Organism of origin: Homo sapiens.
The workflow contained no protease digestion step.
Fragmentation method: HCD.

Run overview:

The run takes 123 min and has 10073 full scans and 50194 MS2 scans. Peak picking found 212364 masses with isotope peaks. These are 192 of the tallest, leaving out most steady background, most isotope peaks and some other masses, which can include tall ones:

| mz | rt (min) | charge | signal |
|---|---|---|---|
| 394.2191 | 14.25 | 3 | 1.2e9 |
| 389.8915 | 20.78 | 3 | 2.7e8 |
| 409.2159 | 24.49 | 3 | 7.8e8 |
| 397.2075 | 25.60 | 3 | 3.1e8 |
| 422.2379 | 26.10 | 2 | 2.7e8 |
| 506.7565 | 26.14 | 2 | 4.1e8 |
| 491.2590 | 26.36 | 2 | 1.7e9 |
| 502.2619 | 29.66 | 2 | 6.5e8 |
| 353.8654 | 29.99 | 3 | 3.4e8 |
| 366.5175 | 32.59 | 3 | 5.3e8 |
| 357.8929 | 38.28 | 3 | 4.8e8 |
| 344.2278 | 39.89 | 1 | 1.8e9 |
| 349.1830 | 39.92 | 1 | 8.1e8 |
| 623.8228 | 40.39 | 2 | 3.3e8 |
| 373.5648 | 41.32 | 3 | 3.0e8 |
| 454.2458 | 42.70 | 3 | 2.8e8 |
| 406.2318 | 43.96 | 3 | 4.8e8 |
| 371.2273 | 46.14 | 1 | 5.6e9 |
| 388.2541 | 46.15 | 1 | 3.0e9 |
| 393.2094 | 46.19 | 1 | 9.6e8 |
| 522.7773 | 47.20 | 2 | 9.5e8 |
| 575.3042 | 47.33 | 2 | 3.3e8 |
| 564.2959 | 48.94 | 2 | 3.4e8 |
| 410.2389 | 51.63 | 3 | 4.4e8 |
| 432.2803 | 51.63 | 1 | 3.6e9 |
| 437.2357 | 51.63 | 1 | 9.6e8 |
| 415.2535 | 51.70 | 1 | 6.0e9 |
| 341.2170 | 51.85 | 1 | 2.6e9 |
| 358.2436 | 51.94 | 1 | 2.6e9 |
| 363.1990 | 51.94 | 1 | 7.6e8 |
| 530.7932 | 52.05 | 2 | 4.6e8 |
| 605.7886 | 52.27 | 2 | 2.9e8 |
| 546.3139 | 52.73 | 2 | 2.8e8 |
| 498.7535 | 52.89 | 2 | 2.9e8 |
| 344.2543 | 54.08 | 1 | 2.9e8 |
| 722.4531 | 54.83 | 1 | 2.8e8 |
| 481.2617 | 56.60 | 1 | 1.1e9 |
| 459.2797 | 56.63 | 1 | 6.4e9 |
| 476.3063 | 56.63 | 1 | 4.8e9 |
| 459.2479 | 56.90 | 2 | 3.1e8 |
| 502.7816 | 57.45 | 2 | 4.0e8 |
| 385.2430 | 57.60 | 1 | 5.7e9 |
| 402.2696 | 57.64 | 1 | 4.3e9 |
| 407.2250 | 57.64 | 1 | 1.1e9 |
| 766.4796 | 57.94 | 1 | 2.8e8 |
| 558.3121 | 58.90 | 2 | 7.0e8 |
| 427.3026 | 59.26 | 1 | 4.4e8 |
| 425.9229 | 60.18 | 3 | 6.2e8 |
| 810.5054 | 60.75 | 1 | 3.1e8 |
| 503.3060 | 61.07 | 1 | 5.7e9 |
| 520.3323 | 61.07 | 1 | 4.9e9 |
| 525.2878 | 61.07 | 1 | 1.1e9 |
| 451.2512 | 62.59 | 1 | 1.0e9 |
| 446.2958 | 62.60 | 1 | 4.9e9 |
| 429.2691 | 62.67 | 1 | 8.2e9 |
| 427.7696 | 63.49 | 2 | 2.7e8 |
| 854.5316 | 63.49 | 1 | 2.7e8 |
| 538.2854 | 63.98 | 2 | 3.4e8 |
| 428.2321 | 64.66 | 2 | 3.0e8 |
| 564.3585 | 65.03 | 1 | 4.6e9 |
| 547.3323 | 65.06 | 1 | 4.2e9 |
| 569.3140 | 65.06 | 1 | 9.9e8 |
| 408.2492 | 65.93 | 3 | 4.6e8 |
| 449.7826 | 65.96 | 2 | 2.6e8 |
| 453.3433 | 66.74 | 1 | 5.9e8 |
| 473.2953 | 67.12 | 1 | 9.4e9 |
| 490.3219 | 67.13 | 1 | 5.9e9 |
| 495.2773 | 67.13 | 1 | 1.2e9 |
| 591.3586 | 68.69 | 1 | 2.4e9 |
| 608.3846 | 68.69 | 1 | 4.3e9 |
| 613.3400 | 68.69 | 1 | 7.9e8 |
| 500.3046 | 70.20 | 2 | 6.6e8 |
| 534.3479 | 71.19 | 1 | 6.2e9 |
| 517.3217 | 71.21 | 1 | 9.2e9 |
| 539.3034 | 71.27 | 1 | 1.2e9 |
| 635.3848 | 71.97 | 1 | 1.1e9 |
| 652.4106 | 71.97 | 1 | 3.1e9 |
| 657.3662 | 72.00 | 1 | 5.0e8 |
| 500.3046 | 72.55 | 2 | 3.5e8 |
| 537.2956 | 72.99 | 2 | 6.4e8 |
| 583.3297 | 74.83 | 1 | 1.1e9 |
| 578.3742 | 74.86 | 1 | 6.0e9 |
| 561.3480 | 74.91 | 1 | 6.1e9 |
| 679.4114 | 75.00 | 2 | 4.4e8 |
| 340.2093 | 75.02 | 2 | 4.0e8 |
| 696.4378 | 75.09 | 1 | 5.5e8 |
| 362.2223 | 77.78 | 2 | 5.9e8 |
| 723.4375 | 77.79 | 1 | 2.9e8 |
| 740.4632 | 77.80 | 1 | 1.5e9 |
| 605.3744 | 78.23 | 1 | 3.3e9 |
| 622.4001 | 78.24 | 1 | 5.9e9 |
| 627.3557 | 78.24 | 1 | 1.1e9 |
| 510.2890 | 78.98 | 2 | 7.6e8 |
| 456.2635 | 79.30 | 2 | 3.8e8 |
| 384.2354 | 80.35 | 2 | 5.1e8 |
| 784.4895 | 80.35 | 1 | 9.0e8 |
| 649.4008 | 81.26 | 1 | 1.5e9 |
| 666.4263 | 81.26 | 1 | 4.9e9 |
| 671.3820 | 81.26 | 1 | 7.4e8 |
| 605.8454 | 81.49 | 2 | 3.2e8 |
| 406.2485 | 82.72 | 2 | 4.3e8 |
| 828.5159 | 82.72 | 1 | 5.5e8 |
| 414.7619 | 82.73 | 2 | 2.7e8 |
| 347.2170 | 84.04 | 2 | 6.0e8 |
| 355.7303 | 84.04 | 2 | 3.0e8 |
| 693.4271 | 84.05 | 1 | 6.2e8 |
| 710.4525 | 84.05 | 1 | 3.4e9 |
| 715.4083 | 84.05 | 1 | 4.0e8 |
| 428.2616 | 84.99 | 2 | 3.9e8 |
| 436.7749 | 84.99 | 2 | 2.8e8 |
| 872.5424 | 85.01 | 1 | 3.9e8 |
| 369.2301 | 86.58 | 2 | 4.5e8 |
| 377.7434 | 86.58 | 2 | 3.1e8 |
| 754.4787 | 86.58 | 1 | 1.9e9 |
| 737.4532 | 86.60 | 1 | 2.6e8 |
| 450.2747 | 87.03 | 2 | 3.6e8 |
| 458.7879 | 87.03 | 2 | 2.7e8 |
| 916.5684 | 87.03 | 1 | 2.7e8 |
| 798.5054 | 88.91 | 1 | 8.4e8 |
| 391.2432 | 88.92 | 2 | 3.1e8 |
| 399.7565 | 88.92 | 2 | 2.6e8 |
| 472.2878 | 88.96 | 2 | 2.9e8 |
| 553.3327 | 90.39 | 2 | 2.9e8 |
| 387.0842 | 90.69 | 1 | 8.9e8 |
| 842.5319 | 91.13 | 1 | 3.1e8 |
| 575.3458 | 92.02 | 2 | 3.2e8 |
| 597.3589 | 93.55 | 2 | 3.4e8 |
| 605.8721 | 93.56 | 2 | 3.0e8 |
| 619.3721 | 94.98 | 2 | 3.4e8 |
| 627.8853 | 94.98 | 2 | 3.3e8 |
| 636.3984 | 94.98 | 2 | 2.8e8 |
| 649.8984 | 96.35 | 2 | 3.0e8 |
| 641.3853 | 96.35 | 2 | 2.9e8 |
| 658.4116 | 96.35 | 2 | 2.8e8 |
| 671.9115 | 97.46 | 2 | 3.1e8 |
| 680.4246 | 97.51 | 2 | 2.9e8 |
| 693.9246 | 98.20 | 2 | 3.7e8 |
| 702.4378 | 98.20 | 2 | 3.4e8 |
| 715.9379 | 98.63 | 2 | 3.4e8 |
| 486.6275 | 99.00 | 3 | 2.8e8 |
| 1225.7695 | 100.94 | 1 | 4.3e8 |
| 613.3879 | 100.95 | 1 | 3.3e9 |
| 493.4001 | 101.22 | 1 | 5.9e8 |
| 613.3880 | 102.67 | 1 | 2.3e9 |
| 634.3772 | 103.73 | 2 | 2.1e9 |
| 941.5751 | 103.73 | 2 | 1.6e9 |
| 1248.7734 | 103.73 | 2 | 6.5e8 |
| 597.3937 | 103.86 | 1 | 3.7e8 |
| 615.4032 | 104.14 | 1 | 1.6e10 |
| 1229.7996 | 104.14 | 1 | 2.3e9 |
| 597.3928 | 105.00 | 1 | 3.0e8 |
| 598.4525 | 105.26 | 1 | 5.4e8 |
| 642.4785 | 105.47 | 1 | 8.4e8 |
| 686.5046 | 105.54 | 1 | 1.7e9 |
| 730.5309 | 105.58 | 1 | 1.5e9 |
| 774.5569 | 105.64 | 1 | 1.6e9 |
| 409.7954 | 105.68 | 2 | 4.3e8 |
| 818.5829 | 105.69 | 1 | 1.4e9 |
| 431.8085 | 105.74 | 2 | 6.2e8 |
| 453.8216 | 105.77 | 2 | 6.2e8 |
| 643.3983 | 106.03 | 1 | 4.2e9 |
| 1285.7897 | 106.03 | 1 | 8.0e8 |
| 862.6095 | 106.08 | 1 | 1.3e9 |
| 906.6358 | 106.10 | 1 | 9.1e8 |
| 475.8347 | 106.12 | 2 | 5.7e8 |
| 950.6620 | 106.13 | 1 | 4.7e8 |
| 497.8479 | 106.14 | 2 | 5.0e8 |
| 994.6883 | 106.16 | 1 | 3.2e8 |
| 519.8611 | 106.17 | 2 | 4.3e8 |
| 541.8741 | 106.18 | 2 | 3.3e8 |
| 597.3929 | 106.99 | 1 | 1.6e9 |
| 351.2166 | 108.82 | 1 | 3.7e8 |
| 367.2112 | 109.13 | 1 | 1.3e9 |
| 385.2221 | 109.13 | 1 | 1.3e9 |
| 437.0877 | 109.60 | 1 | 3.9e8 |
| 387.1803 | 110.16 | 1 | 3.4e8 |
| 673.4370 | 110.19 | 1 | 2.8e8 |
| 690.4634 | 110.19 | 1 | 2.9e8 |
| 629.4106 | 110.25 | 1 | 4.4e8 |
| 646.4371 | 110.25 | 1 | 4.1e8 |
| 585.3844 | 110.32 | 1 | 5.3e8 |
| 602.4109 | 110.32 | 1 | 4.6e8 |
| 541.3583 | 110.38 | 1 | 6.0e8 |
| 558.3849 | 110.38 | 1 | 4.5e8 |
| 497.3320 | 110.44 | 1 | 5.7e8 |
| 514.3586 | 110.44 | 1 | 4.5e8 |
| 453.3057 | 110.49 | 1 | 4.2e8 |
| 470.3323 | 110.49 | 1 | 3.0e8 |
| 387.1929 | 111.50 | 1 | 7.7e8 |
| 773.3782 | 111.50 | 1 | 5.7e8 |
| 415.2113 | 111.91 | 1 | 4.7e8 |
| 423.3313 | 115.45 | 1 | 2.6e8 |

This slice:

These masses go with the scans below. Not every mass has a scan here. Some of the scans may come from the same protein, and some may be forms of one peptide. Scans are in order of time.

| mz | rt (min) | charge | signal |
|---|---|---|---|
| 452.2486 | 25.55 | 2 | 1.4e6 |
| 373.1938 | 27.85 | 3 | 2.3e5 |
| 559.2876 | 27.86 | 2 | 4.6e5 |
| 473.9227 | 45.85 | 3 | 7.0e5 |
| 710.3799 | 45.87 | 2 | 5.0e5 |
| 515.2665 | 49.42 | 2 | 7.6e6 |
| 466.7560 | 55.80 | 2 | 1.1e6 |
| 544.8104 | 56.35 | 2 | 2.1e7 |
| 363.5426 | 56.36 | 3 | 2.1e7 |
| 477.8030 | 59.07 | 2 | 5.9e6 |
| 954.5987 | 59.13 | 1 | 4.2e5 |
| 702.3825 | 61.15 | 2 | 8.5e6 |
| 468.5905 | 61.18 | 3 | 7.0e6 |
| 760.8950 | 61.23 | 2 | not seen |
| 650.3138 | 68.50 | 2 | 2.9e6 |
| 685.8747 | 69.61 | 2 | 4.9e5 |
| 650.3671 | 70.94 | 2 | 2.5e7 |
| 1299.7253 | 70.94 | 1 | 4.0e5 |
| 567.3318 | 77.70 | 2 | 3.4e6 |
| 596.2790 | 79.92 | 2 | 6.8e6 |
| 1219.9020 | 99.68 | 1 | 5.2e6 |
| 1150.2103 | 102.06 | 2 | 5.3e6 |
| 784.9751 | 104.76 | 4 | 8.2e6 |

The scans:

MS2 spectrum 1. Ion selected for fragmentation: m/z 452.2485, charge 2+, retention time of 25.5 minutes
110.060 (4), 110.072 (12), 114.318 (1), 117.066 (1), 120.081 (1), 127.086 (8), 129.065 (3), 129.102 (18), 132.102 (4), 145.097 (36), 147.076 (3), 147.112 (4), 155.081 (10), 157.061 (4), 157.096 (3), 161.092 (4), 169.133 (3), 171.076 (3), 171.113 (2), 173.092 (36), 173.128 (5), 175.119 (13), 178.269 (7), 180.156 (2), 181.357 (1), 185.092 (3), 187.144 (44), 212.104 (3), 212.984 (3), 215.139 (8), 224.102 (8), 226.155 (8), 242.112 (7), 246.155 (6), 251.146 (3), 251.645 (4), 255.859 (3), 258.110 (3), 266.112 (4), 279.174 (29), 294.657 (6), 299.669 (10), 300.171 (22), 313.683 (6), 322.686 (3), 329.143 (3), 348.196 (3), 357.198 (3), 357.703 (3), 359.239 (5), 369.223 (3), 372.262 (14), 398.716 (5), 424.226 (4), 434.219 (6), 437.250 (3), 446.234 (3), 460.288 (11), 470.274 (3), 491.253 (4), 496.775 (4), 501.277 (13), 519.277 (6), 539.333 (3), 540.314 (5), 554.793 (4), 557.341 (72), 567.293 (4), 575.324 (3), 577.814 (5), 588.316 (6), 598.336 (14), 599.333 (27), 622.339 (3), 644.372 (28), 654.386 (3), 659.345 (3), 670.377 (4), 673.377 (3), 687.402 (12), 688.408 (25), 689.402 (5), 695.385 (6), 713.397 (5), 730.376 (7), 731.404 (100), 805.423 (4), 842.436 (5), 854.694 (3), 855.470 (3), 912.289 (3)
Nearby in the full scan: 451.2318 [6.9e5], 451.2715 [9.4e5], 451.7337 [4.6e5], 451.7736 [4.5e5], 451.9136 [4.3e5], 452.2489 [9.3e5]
Likeliest peptide: ATSSPTLAR, 99%
Identified fragments: a(2) 145.097, b(2)-18 155.081, int. SP-28 157.096, b(2) 173.092, y(1) 175.119, int. SP 185.092, int. TL-28 187.144, int. TL 215.139, b(3)-18 242.112, y(2) 246.155, y(5)^2 279.174, y(6)-18^2 313.683, y(6)^2 322.686, b(4)-18 329.143, y(7)-18^2 357.198, y(3) 359.239, y(4) 460.288, y(5)-18 539.333, y(5)-17 540.314, y(5) 557.341, y(6) 644.372, y(7)-18 713.397, y(7) 731.404

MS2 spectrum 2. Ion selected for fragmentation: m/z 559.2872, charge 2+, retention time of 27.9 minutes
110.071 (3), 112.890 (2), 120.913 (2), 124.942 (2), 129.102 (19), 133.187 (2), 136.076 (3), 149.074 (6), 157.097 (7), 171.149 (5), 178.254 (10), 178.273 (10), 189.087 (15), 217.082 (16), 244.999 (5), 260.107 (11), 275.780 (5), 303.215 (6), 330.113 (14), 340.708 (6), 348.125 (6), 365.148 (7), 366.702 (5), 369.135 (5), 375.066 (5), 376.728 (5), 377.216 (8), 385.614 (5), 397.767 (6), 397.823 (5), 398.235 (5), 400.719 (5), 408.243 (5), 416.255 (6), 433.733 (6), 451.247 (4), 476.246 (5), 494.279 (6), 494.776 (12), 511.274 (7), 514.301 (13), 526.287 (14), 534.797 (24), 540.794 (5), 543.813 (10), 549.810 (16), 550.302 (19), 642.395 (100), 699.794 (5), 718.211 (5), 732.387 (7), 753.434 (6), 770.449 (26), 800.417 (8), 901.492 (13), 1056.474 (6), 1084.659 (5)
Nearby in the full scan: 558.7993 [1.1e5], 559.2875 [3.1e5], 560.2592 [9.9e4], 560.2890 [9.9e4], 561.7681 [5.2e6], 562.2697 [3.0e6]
Likeliest peptide: DTMQPIERK, 99%
Identified fragments: y(1)-18 129.102, a(2) 189.087, b(2) 217.082, int. MQ 260.107, y(2) 303.215, b(3)-18 330.113, b(3) 348.125, y(6)-18^2 376.728, y(6)-17^2 377.216, y(7)^2 451.247, y(5) 642.395, y(6)-17 753.434, y(6) 770.449, y(7) 901.492

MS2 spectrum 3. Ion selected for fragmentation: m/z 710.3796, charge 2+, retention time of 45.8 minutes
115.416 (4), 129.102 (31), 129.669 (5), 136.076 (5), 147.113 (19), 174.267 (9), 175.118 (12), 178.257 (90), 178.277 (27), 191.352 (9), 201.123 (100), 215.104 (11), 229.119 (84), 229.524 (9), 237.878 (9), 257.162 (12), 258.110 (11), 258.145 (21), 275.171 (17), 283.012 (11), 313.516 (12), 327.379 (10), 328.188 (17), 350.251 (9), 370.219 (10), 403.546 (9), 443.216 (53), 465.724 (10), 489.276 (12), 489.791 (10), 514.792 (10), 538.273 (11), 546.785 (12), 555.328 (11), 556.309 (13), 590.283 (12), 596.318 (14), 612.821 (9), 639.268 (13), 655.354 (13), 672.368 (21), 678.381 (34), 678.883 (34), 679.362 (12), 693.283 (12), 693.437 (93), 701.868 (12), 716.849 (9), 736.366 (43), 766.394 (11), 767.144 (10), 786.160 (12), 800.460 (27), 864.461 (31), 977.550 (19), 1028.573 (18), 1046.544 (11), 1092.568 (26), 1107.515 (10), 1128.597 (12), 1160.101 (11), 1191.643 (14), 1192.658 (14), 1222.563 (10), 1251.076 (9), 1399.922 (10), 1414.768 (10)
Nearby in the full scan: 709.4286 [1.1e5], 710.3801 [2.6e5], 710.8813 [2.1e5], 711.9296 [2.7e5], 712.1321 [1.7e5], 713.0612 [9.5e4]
Likeliest peptide: DIVDIKGM[Oxidation]GTVQK, 99%
Identified fragments: y(1)-18 129.102, y(1) 147.113, a(2) 201.123, b(2) 229.119, y(2)-18 257.162, y(2)-17 258.145, y(2) 275.171, b(3) 328.188, b(4) 443.216, y(9)^2 489.276, y(10)-64^2 514.792, y(10)-17^2 538.273, y(10)^2 546.785, y(11)^2 596.318, y(7)-64 672.368, precursor-64^2 678.381, precursor-64^2 iso1 678.883, precursor-17^2 701.868, y(7) 736.366, y(8)-64 800.460, y(8) 864.461, y(9) 977.550, y(10)-64 1028.573, y(10) 1092.568, y(11) 1191.643

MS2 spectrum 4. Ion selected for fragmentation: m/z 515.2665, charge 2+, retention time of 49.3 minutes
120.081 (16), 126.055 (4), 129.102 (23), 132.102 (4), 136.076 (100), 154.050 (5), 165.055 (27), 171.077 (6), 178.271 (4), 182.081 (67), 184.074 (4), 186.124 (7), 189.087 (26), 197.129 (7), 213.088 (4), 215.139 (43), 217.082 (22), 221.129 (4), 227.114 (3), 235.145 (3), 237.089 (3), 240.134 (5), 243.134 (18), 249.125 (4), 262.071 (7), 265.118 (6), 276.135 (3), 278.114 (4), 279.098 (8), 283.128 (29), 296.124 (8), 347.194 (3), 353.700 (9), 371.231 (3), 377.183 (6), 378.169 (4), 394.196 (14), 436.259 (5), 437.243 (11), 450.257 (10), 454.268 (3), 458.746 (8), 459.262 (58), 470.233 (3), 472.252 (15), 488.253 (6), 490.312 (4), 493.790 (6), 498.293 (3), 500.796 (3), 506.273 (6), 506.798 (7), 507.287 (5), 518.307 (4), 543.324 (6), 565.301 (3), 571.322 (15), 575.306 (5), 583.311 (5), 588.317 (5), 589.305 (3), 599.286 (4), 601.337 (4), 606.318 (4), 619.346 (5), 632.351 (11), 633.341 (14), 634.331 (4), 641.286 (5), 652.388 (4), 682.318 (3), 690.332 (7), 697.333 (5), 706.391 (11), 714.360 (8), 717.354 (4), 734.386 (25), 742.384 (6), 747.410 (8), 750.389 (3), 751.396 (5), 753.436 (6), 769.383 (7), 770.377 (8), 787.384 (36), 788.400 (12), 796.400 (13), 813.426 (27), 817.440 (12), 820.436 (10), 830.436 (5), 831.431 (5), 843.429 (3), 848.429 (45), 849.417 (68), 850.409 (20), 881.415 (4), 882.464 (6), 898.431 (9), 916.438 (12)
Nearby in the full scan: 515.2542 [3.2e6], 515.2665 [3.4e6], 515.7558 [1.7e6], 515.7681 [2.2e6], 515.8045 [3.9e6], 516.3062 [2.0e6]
Likeliest peptide: LEKTFQTY, 99%
Identified fragments: F immonium 120.081, Y immonium 136.076, y(1) 182.081, a(2) 215.139, b(2) 243.134, y(2)-18 265.118, y(2) 283.128, b(3) 371.231, int. TFQ 377.183, y(6)^2 394.196, b(4)-18 454.268, b(5)-18 601.337, b(5) 619.346, y(5)-18 641.286, b(6) 747.410, y(6)-18 769.383, y(6)-17 770.377, y(6) 787.384, b(7)-18 830.436, b(7)-17 831.431, y(7)-18 898.431, y(7) 916.438

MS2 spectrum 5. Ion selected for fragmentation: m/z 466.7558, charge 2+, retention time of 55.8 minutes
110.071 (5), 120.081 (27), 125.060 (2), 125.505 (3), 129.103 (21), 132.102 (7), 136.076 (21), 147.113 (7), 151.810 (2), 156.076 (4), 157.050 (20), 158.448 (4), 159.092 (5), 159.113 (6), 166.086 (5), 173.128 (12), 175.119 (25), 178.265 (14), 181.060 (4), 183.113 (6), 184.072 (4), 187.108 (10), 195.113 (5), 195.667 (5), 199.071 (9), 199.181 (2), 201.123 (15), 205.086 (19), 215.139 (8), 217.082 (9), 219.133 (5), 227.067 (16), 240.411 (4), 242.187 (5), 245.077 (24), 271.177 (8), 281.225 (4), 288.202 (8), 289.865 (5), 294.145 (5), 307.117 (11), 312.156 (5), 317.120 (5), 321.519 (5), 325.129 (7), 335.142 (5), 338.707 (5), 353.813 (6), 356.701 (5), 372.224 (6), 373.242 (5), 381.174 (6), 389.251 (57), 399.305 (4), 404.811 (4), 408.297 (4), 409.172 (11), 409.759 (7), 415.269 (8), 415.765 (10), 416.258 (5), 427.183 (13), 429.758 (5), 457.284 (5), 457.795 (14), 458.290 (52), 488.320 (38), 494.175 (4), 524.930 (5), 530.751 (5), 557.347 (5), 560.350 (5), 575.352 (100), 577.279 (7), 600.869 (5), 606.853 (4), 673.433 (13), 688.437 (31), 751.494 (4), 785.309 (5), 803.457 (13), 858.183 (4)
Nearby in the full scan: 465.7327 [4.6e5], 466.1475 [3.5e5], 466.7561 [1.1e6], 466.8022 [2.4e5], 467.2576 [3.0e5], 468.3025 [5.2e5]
Likeliest peptide: EDLSVTLR, 98%
Identified fragments: y(1) 175.119, a(2) 217.082, b(2)-18 227.067, b(2) 245.077, y(2)-17 271.177, y(2) 288.202, y(3)-17 372.224, y(3) 389.251, b(4)-18 427.183, y(4) 488.320, y(5)-18 557.347, y(5) 575.352, y(6) 688.437, y(7) 803.457

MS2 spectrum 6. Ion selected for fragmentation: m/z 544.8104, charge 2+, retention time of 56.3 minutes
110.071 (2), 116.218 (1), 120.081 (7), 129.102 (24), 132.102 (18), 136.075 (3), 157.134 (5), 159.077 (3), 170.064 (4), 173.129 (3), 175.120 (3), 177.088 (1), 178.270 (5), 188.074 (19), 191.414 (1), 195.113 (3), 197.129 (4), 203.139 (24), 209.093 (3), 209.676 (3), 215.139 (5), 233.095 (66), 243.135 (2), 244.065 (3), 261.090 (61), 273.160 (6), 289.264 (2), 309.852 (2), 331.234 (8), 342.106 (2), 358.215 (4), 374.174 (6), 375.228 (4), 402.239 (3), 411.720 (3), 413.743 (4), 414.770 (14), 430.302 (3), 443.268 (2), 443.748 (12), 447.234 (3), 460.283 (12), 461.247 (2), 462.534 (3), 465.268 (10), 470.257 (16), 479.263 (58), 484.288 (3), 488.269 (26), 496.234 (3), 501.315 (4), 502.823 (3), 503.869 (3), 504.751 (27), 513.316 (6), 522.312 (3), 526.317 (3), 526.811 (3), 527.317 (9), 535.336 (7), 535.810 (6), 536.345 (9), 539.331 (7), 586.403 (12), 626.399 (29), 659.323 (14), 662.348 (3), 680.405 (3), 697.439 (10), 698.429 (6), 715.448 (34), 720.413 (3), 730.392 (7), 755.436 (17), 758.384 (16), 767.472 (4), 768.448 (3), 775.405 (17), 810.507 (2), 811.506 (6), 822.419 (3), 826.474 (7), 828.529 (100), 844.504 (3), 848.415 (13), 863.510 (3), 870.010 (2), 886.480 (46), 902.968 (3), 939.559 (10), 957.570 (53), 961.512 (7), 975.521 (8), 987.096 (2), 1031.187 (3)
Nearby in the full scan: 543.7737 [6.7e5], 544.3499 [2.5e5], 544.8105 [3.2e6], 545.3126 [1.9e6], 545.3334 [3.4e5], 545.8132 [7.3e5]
Likeliest peptide: MELERVKAL, 99%
Identified fragments: y(1) 132.102, y(2) 203.139, int. EL-28 215.139, a(2) 233.095, int. EL 243.135, b(2) 261.090, y(3) 331.234, b(3) 374.174, y(7)^2 414.770, y(4) 430.302, b(7)^2 443.748, b(8)-18^2 470.257, b(8)^2 479.263, int. ERVK 513.316, precursor-18^2 535.810, y(5) 586.403, b(5) 659.323, y(6)-18 697.439, y(6) 715.448, a(6) 730.392, b(6) 758.384, y(7)-17 811.506, y(7) 828.529, b(7) 886.480, y(8)-18 939.559, y(8) 957.570

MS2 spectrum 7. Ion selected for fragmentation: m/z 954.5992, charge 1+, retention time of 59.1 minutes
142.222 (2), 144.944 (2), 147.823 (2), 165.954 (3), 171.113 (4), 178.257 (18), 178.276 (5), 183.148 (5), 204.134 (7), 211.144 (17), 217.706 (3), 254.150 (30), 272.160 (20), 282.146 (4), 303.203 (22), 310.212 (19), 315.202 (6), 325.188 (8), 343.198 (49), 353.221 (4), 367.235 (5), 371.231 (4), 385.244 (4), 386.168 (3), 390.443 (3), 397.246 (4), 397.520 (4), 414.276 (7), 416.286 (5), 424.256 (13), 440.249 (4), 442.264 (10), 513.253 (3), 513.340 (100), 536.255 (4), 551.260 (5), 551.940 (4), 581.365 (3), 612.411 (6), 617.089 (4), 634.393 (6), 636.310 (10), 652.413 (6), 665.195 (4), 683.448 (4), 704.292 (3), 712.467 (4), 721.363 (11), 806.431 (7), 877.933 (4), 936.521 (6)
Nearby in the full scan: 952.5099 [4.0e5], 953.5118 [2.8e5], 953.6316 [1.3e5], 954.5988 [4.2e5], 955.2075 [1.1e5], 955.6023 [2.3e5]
Likeliest peptide: ATVAVPLVGK, 99%
Identified fragments: int. VA 171.113, int. PL-28 183.148, y(2) 204.134, int. PL 211.144, b(3) 272.160, y(3) 303.203, int. VPL 310.212, a(4) 315.202, b(4) 343.198, int. VAVP 367.235, int. TVAV 371.231, y(4) 416.286, b(5)-18 424.256, b(5) 442.264, y(5) 513.340, y(6) 612.411, b(7)-18 634.393, b(7) 652.413, y(7) 683.448

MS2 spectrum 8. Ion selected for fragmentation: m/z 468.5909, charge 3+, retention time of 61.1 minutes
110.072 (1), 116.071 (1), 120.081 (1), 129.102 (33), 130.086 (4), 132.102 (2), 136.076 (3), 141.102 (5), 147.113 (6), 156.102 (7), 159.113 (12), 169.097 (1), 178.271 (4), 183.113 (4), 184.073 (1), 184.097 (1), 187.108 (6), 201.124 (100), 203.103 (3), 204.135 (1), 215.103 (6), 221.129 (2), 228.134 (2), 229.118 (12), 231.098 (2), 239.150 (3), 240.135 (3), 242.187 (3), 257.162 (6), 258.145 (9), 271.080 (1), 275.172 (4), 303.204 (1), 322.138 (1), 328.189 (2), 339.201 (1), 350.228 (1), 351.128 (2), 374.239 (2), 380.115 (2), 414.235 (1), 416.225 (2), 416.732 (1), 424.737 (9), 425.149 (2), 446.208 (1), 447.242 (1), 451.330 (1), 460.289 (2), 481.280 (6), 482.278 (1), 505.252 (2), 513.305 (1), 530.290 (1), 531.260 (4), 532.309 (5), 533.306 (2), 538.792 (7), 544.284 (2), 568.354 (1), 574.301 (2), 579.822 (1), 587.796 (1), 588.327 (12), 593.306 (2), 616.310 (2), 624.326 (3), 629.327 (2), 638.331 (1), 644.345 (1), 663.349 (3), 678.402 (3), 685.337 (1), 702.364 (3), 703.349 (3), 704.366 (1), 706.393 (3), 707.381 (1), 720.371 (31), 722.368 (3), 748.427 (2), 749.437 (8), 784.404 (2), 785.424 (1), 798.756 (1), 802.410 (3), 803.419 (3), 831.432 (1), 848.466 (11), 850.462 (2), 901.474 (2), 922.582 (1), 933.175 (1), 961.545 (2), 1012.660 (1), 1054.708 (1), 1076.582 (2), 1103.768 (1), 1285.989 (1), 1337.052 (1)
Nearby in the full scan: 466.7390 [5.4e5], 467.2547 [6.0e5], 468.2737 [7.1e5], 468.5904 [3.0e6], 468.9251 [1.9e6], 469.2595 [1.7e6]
Against scan 3, this peptide measures about 15.99 Da lighter. The peaks in common include scan 3's b(2), b(3), y(1) and y(2). Shifted by that mass, divided by the ion's charge: scan 3's y(7) to 720.371, y(8) to 848.466, y(9) to 961.545, y(9)^2 to 481.280, y(10) to 1076.582.
Likeliest peptide: DIVDIKGMGTVQK, 99%
Identified fragments: y(1)-18 129.102, y(1)-17 130.086, y(1) 147.113, int. VD-28 187.108, a(2) 201.124, int. VD 215.103, int. VQ 228.134, b(2) 229.118, int. IK 242.187, y(2)-18 257.162, y(2)-17 258.145, y(2) 275.172, b(3) 328.189, y(3) 374.239, int. DIKG 414.235, y(8)-17^2 416.225, y(8)^2 424.737, y(9)^2 481.280, y(5) 532.309, y(10)^2 538.792, y(11)^2 588.327, b(12)^2 629.327, y(6) 663.349, y(7)-18 702.364, y(7)-17 703.349, y(7) 720.371, y(8)-17 831.432, y(8) 848.466, y(9) 961.545, y(10) 1076.582

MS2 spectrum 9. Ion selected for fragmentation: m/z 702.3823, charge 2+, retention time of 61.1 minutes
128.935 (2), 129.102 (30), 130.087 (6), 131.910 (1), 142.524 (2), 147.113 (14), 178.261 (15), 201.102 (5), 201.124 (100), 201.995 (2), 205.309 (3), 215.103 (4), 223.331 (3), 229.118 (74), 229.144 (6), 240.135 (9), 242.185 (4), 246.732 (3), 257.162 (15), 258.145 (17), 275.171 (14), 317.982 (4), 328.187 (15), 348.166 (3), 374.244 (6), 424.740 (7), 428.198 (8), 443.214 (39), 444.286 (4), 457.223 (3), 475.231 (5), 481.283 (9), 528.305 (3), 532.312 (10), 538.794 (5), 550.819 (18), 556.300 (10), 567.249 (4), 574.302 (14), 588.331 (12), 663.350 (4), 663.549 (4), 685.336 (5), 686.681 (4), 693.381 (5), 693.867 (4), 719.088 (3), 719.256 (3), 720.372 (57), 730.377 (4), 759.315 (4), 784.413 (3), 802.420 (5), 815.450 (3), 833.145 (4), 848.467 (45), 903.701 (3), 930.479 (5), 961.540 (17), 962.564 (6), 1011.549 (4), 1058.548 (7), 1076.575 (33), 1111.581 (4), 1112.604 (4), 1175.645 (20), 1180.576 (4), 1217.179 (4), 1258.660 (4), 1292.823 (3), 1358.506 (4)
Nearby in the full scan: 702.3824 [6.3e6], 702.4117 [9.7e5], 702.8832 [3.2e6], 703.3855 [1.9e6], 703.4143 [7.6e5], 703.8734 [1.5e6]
The same neutral mass as scan 8, in a different charge state and at about the same time. The peaks in common include that scan's y(6), y(7), y(8), y(8)^2, y(9)^2, y(10), y(10)^2 and y(11)^2.
Likeliest peptide: DIVDIKGMGTVQK, 99%
Identified fragments: y(1)-18 129.102, y(1)-17 130.087, y(1) 147.113, a(2) 201.124, int. VD 215.103, b(2) 229.118, int. IK 242.185, y(2)-18 257.162, y(2)-17 258.145, y(2) 275.171, b(3) 328.187, y(3) 374.244, y(8)^2 424.740, b(4) 443.214, y(9)^2 481.283, a(5) 528.305, y(5) 532.312, y(10)^2 538.794, b(5) 556.300, y(11)^2 588.331, y(6) 663.350, precursor-18^2 693.381, precursor-17^2 693.867, y(7) 720.372, y(8) 848.467, y(10) 1076.575, b(11)-18 1111.581, y(11) 1175.645

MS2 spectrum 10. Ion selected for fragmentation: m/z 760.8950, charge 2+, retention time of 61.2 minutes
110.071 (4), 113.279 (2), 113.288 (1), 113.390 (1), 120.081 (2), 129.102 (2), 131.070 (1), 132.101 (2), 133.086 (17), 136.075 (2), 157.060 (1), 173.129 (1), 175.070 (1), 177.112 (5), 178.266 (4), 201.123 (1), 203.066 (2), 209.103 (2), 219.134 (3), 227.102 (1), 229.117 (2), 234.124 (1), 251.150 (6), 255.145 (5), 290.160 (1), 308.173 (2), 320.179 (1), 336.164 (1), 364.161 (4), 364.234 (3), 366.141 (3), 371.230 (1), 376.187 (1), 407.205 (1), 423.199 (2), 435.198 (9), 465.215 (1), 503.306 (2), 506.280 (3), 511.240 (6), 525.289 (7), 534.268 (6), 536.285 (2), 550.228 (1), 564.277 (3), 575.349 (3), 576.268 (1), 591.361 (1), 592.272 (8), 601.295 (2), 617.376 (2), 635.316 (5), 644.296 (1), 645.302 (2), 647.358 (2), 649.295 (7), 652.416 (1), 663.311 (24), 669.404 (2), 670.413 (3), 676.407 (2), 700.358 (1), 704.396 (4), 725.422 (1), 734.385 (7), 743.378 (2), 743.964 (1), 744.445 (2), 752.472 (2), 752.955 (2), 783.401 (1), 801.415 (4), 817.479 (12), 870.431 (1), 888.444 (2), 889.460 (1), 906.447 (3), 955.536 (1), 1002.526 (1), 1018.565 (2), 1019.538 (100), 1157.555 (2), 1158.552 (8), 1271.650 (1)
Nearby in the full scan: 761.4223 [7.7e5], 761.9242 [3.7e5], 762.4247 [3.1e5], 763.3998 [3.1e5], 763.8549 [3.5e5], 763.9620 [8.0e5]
Likeliest peptide: no peptide assigned

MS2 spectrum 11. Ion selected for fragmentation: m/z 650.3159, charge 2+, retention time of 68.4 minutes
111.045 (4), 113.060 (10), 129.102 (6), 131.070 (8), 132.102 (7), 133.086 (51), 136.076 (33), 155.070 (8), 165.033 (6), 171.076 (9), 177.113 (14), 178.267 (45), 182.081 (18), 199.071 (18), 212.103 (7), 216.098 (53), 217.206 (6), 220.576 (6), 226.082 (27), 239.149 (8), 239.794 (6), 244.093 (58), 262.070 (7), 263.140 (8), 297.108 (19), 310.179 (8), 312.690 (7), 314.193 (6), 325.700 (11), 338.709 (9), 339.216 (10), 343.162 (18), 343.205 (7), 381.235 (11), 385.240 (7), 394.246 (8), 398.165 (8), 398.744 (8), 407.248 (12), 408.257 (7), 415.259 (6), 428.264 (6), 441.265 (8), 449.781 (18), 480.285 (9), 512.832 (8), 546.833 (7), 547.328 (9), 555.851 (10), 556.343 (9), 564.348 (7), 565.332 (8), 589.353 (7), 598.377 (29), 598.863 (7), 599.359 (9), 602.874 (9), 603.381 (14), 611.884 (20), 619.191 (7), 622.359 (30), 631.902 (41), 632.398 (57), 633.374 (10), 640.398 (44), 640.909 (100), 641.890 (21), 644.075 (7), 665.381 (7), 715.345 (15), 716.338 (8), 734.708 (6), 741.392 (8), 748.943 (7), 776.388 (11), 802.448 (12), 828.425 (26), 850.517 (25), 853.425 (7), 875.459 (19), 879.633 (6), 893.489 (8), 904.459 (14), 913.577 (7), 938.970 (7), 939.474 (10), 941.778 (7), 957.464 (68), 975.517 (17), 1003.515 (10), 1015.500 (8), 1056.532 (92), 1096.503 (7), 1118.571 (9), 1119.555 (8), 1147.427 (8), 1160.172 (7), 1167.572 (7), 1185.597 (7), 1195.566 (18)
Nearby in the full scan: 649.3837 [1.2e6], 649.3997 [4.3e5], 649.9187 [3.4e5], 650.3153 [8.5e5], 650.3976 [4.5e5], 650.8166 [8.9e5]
Likeliest peptide: NEVEIRYVDY, 99%
Identified fragments: Y immonium 136.076, y(1) 182.081, a(2) 216.098, b(2)-18 226.082, b(2) 244.093, y(2) 297.108, b(3) 343.162, y(5) 715.345, b(6) 741.392, y(6) 828.425, b(7) 904.459, y(7)-18 939.474, y(7) 957.464, b(8) 1003.515, y(8) 1056.532, y(9)-18 1167.572, y(9) 1185.597

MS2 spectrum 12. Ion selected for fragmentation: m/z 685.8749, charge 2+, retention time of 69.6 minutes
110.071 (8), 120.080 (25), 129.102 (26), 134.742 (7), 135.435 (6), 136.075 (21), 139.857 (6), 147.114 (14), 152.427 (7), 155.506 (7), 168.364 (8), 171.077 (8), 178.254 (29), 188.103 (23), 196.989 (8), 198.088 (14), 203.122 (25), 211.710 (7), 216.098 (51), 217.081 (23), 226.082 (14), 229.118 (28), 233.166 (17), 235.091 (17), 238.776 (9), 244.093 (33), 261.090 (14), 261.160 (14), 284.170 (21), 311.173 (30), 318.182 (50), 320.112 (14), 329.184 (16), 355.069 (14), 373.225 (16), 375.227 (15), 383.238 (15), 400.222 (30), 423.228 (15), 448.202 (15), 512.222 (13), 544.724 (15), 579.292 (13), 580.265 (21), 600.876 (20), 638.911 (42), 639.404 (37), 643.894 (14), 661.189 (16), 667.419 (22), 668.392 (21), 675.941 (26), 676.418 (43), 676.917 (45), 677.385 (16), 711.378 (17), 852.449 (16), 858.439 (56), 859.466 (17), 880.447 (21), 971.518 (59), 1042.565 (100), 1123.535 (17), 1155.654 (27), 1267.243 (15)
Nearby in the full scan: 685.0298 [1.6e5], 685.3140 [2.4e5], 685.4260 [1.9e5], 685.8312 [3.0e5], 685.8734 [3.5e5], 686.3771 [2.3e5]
Likeliest peptide: NTIAIFQEAVHK, 99%
Identified fragments: H immonium 110.071, F immonium 120.080, y(1)-18 129.102, y(1) 147.114, a(2) 188.103, b(2)-18 198.088, b(2) 216.098, y(2) 284.170, b(3)-18 311.173, b(3) 329.184, y(3) 383.238, b(4) 400.222, y(6) 711.378, y(7) 858.439, y(8) 971.518, y(9) 1042.565, y(10) 1155.654

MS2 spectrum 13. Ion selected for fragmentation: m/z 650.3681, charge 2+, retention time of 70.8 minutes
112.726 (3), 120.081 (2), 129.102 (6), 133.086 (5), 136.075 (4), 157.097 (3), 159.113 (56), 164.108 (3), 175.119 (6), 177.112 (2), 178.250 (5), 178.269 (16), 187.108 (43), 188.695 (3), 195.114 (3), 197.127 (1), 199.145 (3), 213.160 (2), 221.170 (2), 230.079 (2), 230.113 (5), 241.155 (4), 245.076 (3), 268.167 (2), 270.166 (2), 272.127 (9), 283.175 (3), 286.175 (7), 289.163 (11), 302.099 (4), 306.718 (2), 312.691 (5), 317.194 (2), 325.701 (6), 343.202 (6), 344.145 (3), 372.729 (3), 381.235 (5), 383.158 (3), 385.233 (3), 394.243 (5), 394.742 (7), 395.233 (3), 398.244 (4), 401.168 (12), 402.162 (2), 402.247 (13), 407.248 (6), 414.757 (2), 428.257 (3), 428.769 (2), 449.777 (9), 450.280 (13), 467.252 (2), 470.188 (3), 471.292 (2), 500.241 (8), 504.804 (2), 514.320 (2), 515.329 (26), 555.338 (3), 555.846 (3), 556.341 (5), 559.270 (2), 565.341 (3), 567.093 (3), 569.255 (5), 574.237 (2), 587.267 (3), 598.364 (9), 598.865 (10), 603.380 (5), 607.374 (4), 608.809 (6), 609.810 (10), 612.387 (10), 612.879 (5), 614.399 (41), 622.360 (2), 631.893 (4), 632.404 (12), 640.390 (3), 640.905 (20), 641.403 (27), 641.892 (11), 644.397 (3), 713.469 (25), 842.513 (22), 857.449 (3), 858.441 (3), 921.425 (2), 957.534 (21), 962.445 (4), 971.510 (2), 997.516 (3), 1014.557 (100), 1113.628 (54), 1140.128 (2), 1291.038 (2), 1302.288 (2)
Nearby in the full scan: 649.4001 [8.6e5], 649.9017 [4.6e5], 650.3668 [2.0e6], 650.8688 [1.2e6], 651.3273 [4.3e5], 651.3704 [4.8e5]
Likeliest peptide: SVVGDEVVLINR, 99%
Identified fragments: int. VG-28 129.102, int. VG 157.097, a(2) 159.113, y(1) 175.119, b(2) 187.108, int. VV 199.145, int. VL 213.160, int. DE 245.076, b(3)-18 268.167, b(3) 286.175, y(2) 289.163, int. GDE 302.099, b(4) 343.202, int. DEV 344.145, int. VGDE 401.168, y(3) 402.247, y(4) 515.329, a(6) 559.270, b(6)-18 569.255, b(6) 587.267, y(5) 614.399, y(6) 713.469, y(7) 842.513, y(8) 957.534, y(9)-17 997.516, y(9) 1014.557, y(10) 1113.628

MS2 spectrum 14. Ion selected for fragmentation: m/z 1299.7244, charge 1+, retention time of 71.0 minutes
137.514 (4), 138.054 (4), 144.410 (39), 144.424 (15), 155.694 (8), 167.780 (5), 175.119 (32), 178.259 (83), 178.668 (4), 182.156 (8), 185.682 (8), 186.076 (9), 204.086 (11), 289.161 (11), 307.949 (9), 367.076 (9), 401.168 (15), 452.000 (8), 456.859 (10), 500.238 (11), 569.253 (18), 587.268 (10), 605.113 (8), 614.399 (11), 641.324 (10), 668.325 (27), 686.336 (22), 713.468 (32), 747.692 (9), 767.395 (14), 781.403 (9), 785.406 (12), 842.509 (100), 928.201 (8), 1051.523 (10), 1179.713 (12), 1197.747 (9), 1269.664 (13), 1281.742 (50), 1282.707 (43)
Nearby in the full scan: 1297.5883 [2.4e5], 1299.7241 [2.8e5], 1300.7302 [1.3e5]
The same neutral mass as scan 13, at another charge and at about the same time. The peaks in common include that scan's b(6), y(1), y(2), y(5), y(6) and y(7).
Likeliest peptide: SVVGDEVVLINR, 99%
Identified fragments: y(1) 175.119, y(2) 289.161, int. VGDE 401.168, b(6)-18 569.253, b(6) 587.268, y(5) 614.399, b(7)-18 668.325, b(7) 686.336, y(6) 713.468, b(8)-18 767.395, b(8) 785.406, y(7) 842.509, precursor-17 1282.707

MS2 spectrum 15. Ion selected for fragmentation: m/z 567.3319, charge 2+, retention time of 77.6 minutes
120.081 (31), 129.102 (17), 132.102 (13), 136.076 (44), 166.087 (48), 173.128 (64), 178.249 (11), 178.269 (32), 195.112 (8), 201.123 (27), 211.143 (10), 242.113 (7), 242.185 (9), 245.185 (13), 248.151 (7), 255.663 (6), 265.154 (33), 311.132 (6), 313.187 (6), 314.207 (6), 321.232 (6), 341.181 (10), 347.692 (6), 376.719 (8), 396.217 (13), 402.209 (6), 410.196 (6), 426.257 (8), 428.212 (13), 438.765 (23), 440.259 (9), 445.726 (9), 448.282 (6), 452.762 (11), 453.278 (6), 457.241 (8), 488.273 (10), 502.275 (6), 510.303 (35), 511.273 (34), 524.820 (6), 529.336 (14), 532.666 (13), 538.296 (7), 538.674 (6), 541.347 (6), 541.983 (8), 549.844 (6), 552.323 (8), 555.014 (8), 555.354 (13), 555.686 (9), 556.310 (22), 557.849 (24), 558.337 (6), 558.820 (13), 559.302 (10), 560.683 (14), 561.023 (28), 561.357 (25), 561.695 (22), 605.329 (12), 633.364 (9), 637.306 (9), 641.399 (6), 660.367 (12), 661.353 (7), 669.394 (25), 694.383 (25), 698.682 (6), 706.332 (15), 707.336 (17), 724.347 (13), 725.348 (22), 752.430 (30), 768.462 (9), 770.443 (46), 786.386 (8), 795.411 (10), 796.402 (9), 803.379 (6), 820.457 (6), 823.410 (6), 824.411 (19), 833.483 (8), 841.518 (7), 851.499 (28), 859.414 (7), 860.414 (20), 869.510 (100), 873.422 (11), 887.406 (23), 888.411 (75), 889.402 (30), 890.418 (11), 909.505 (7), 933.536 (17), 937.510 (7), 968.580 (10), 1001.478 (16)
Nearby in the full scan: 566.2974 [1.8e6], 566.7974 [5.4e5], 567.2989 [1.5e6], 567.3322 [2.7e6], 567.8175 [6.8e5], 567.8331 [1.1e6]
Likeliest peptide: SILKSPGSVVF, 99%
Identified fragments: F immonium 120.081, y(1) 166.087, a(2) 173.128, b(2) 201.123, int. SPG 242.113, y(2) 265.154, int. KSP 313.187, b(3) 314.207, int. PGSV 341.181, b(8)-18^2 376.719, b(9)-18^2 426.257, b(5) 529.336, precursor-17^2 558.820, y(6) 605.329, b(8)-18 752.430, b(8) 770.443, y(8) 820.457, a(9) 841.518, b(9)-18 851.499, b(9) 869.510, y(9) 933.536, b(10) 968.580

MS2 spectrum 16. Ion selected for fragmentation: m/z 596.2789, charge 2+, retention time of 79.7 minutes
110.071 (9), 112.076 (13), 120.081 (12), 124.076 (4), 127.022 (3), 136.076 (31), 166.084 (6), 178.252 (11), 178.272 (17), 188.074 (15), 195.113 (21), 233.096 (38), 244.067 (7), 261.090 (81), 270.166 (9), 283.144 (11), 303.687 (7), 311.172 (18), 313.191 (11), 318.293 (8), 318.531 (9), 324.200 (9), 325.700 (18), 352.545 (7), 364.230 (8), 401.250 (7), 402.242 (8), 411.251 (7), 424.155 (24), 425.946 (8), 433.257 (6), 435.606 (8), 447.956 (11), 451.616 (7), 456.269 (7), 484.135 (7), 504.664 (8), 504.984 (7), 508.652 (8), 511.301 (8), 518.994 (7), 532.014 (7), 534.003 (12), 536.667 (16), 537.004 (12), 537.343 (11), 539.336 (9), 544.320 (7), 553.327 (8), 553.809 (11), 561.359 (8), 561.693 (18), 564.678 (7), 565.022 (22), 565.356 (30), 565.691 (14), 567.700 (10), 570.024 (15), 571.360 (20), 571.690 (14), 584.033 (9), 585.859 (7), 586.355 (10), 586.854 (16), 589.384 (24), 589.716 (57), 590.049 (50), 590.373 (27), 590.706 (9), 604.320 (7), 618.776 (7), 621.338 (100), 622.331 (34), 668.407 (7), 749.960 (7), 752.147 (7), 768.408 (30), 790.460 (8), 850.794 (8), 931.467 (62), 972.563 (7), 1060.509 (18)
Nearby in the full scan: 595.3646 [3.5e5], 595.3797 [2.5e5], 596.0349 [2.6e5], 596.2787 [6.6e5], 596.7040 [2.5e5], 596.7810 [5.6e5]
Likeliest peptide: MEYFPTTRF, 99%
Identified fragments: F immonium 120.081, Y immonium 136.076, y(1) 166.084, a(2) 233.096, b(2) 261.090, y(5)^2 311.172, b(3) 424.155, y(5) 621.338, y(6) 768.408, y(7) 931.467, y(8) 1060.509

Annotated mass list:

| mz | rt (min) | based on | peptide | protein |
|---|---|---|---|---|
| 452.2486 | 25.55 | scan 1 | ATSSPTLAR | PLD4 |
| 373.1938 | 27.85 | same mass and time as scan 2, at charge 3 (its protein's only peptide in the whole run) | DTMQPIERK | ITSN2 (rests on one peptide) |
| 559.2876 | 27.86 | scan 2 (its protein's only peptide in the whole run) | DTMQPIERK | ITSN2 (rests on one peptide) |
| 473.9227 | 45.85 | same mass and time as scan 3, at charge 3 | DIVDIKGM[Oxidation]GTVQK | RPL21 |
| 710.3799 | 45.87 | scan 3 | DIVDIKGM[Oxidation]GTVQK | RPL21 |
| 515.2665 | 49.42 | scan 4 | LEKTFQTY | PLD4 |
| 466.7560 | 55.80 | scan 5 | EDLSVTLR | ATP6AP2 |
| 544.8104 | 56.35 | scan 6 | MELERVKAL | BFAR |
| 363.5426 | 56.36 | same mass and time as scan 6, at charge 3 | MELERVKAL | BFAR |
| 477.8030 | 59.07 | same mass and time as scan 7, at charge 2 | ATVAVPLVGK | DERL1 |
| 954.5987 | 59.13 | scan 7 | ATVAVPLVGK | DERL1 |
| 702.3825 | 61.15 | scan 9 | DIVDIKGMGTVQK | RPL21 |
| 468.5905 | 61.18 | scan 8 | DIVDIKGMGTVQK | RPL21 |
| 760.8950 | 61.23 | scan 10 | unassigned | - |
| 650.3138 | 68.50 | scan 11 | NEVEIRYVDY | AKAP1 |
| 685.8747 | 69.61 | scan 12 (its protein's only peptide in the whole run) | NTIAIFQEAVHK | IKBKE (rests on one peptide) |
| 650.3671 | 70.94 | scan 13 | SVVGDEVVLINR | AKAP1 |
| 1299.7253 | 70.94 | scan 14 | SVVGDEVVLINR | AKAP1 |
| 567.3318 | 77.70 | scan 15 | SILKSPGSVVF | ATP6AP2 |
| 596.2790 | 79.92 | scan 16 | MEYFPTTRF | PLD4 |
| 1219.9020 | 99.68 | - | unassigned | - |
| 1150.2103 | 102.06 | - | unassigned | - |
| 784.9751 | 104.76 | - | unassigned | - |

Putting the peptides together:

- Scans 1, 4 and 16: 3 peptides of 5'-3' exonuclease PLD4 (PLD4, Q96BZ4). These scans cover residues 177-185, 257-264 and 340-348 of its 506 residues.
- Scans 5 and 15: 2 peptides of Renin receptor (ATP6AP2, O75787). These scans cover residues 20-30 and 145-152 of its 350 residues.
- Scans 11, 13 and 14: 2 peptides of A-kinase anchor protein 1, mitochondrial (AKAP1, Q92667). These scans cover residues 787-796 and 874-885 of its 903 residues.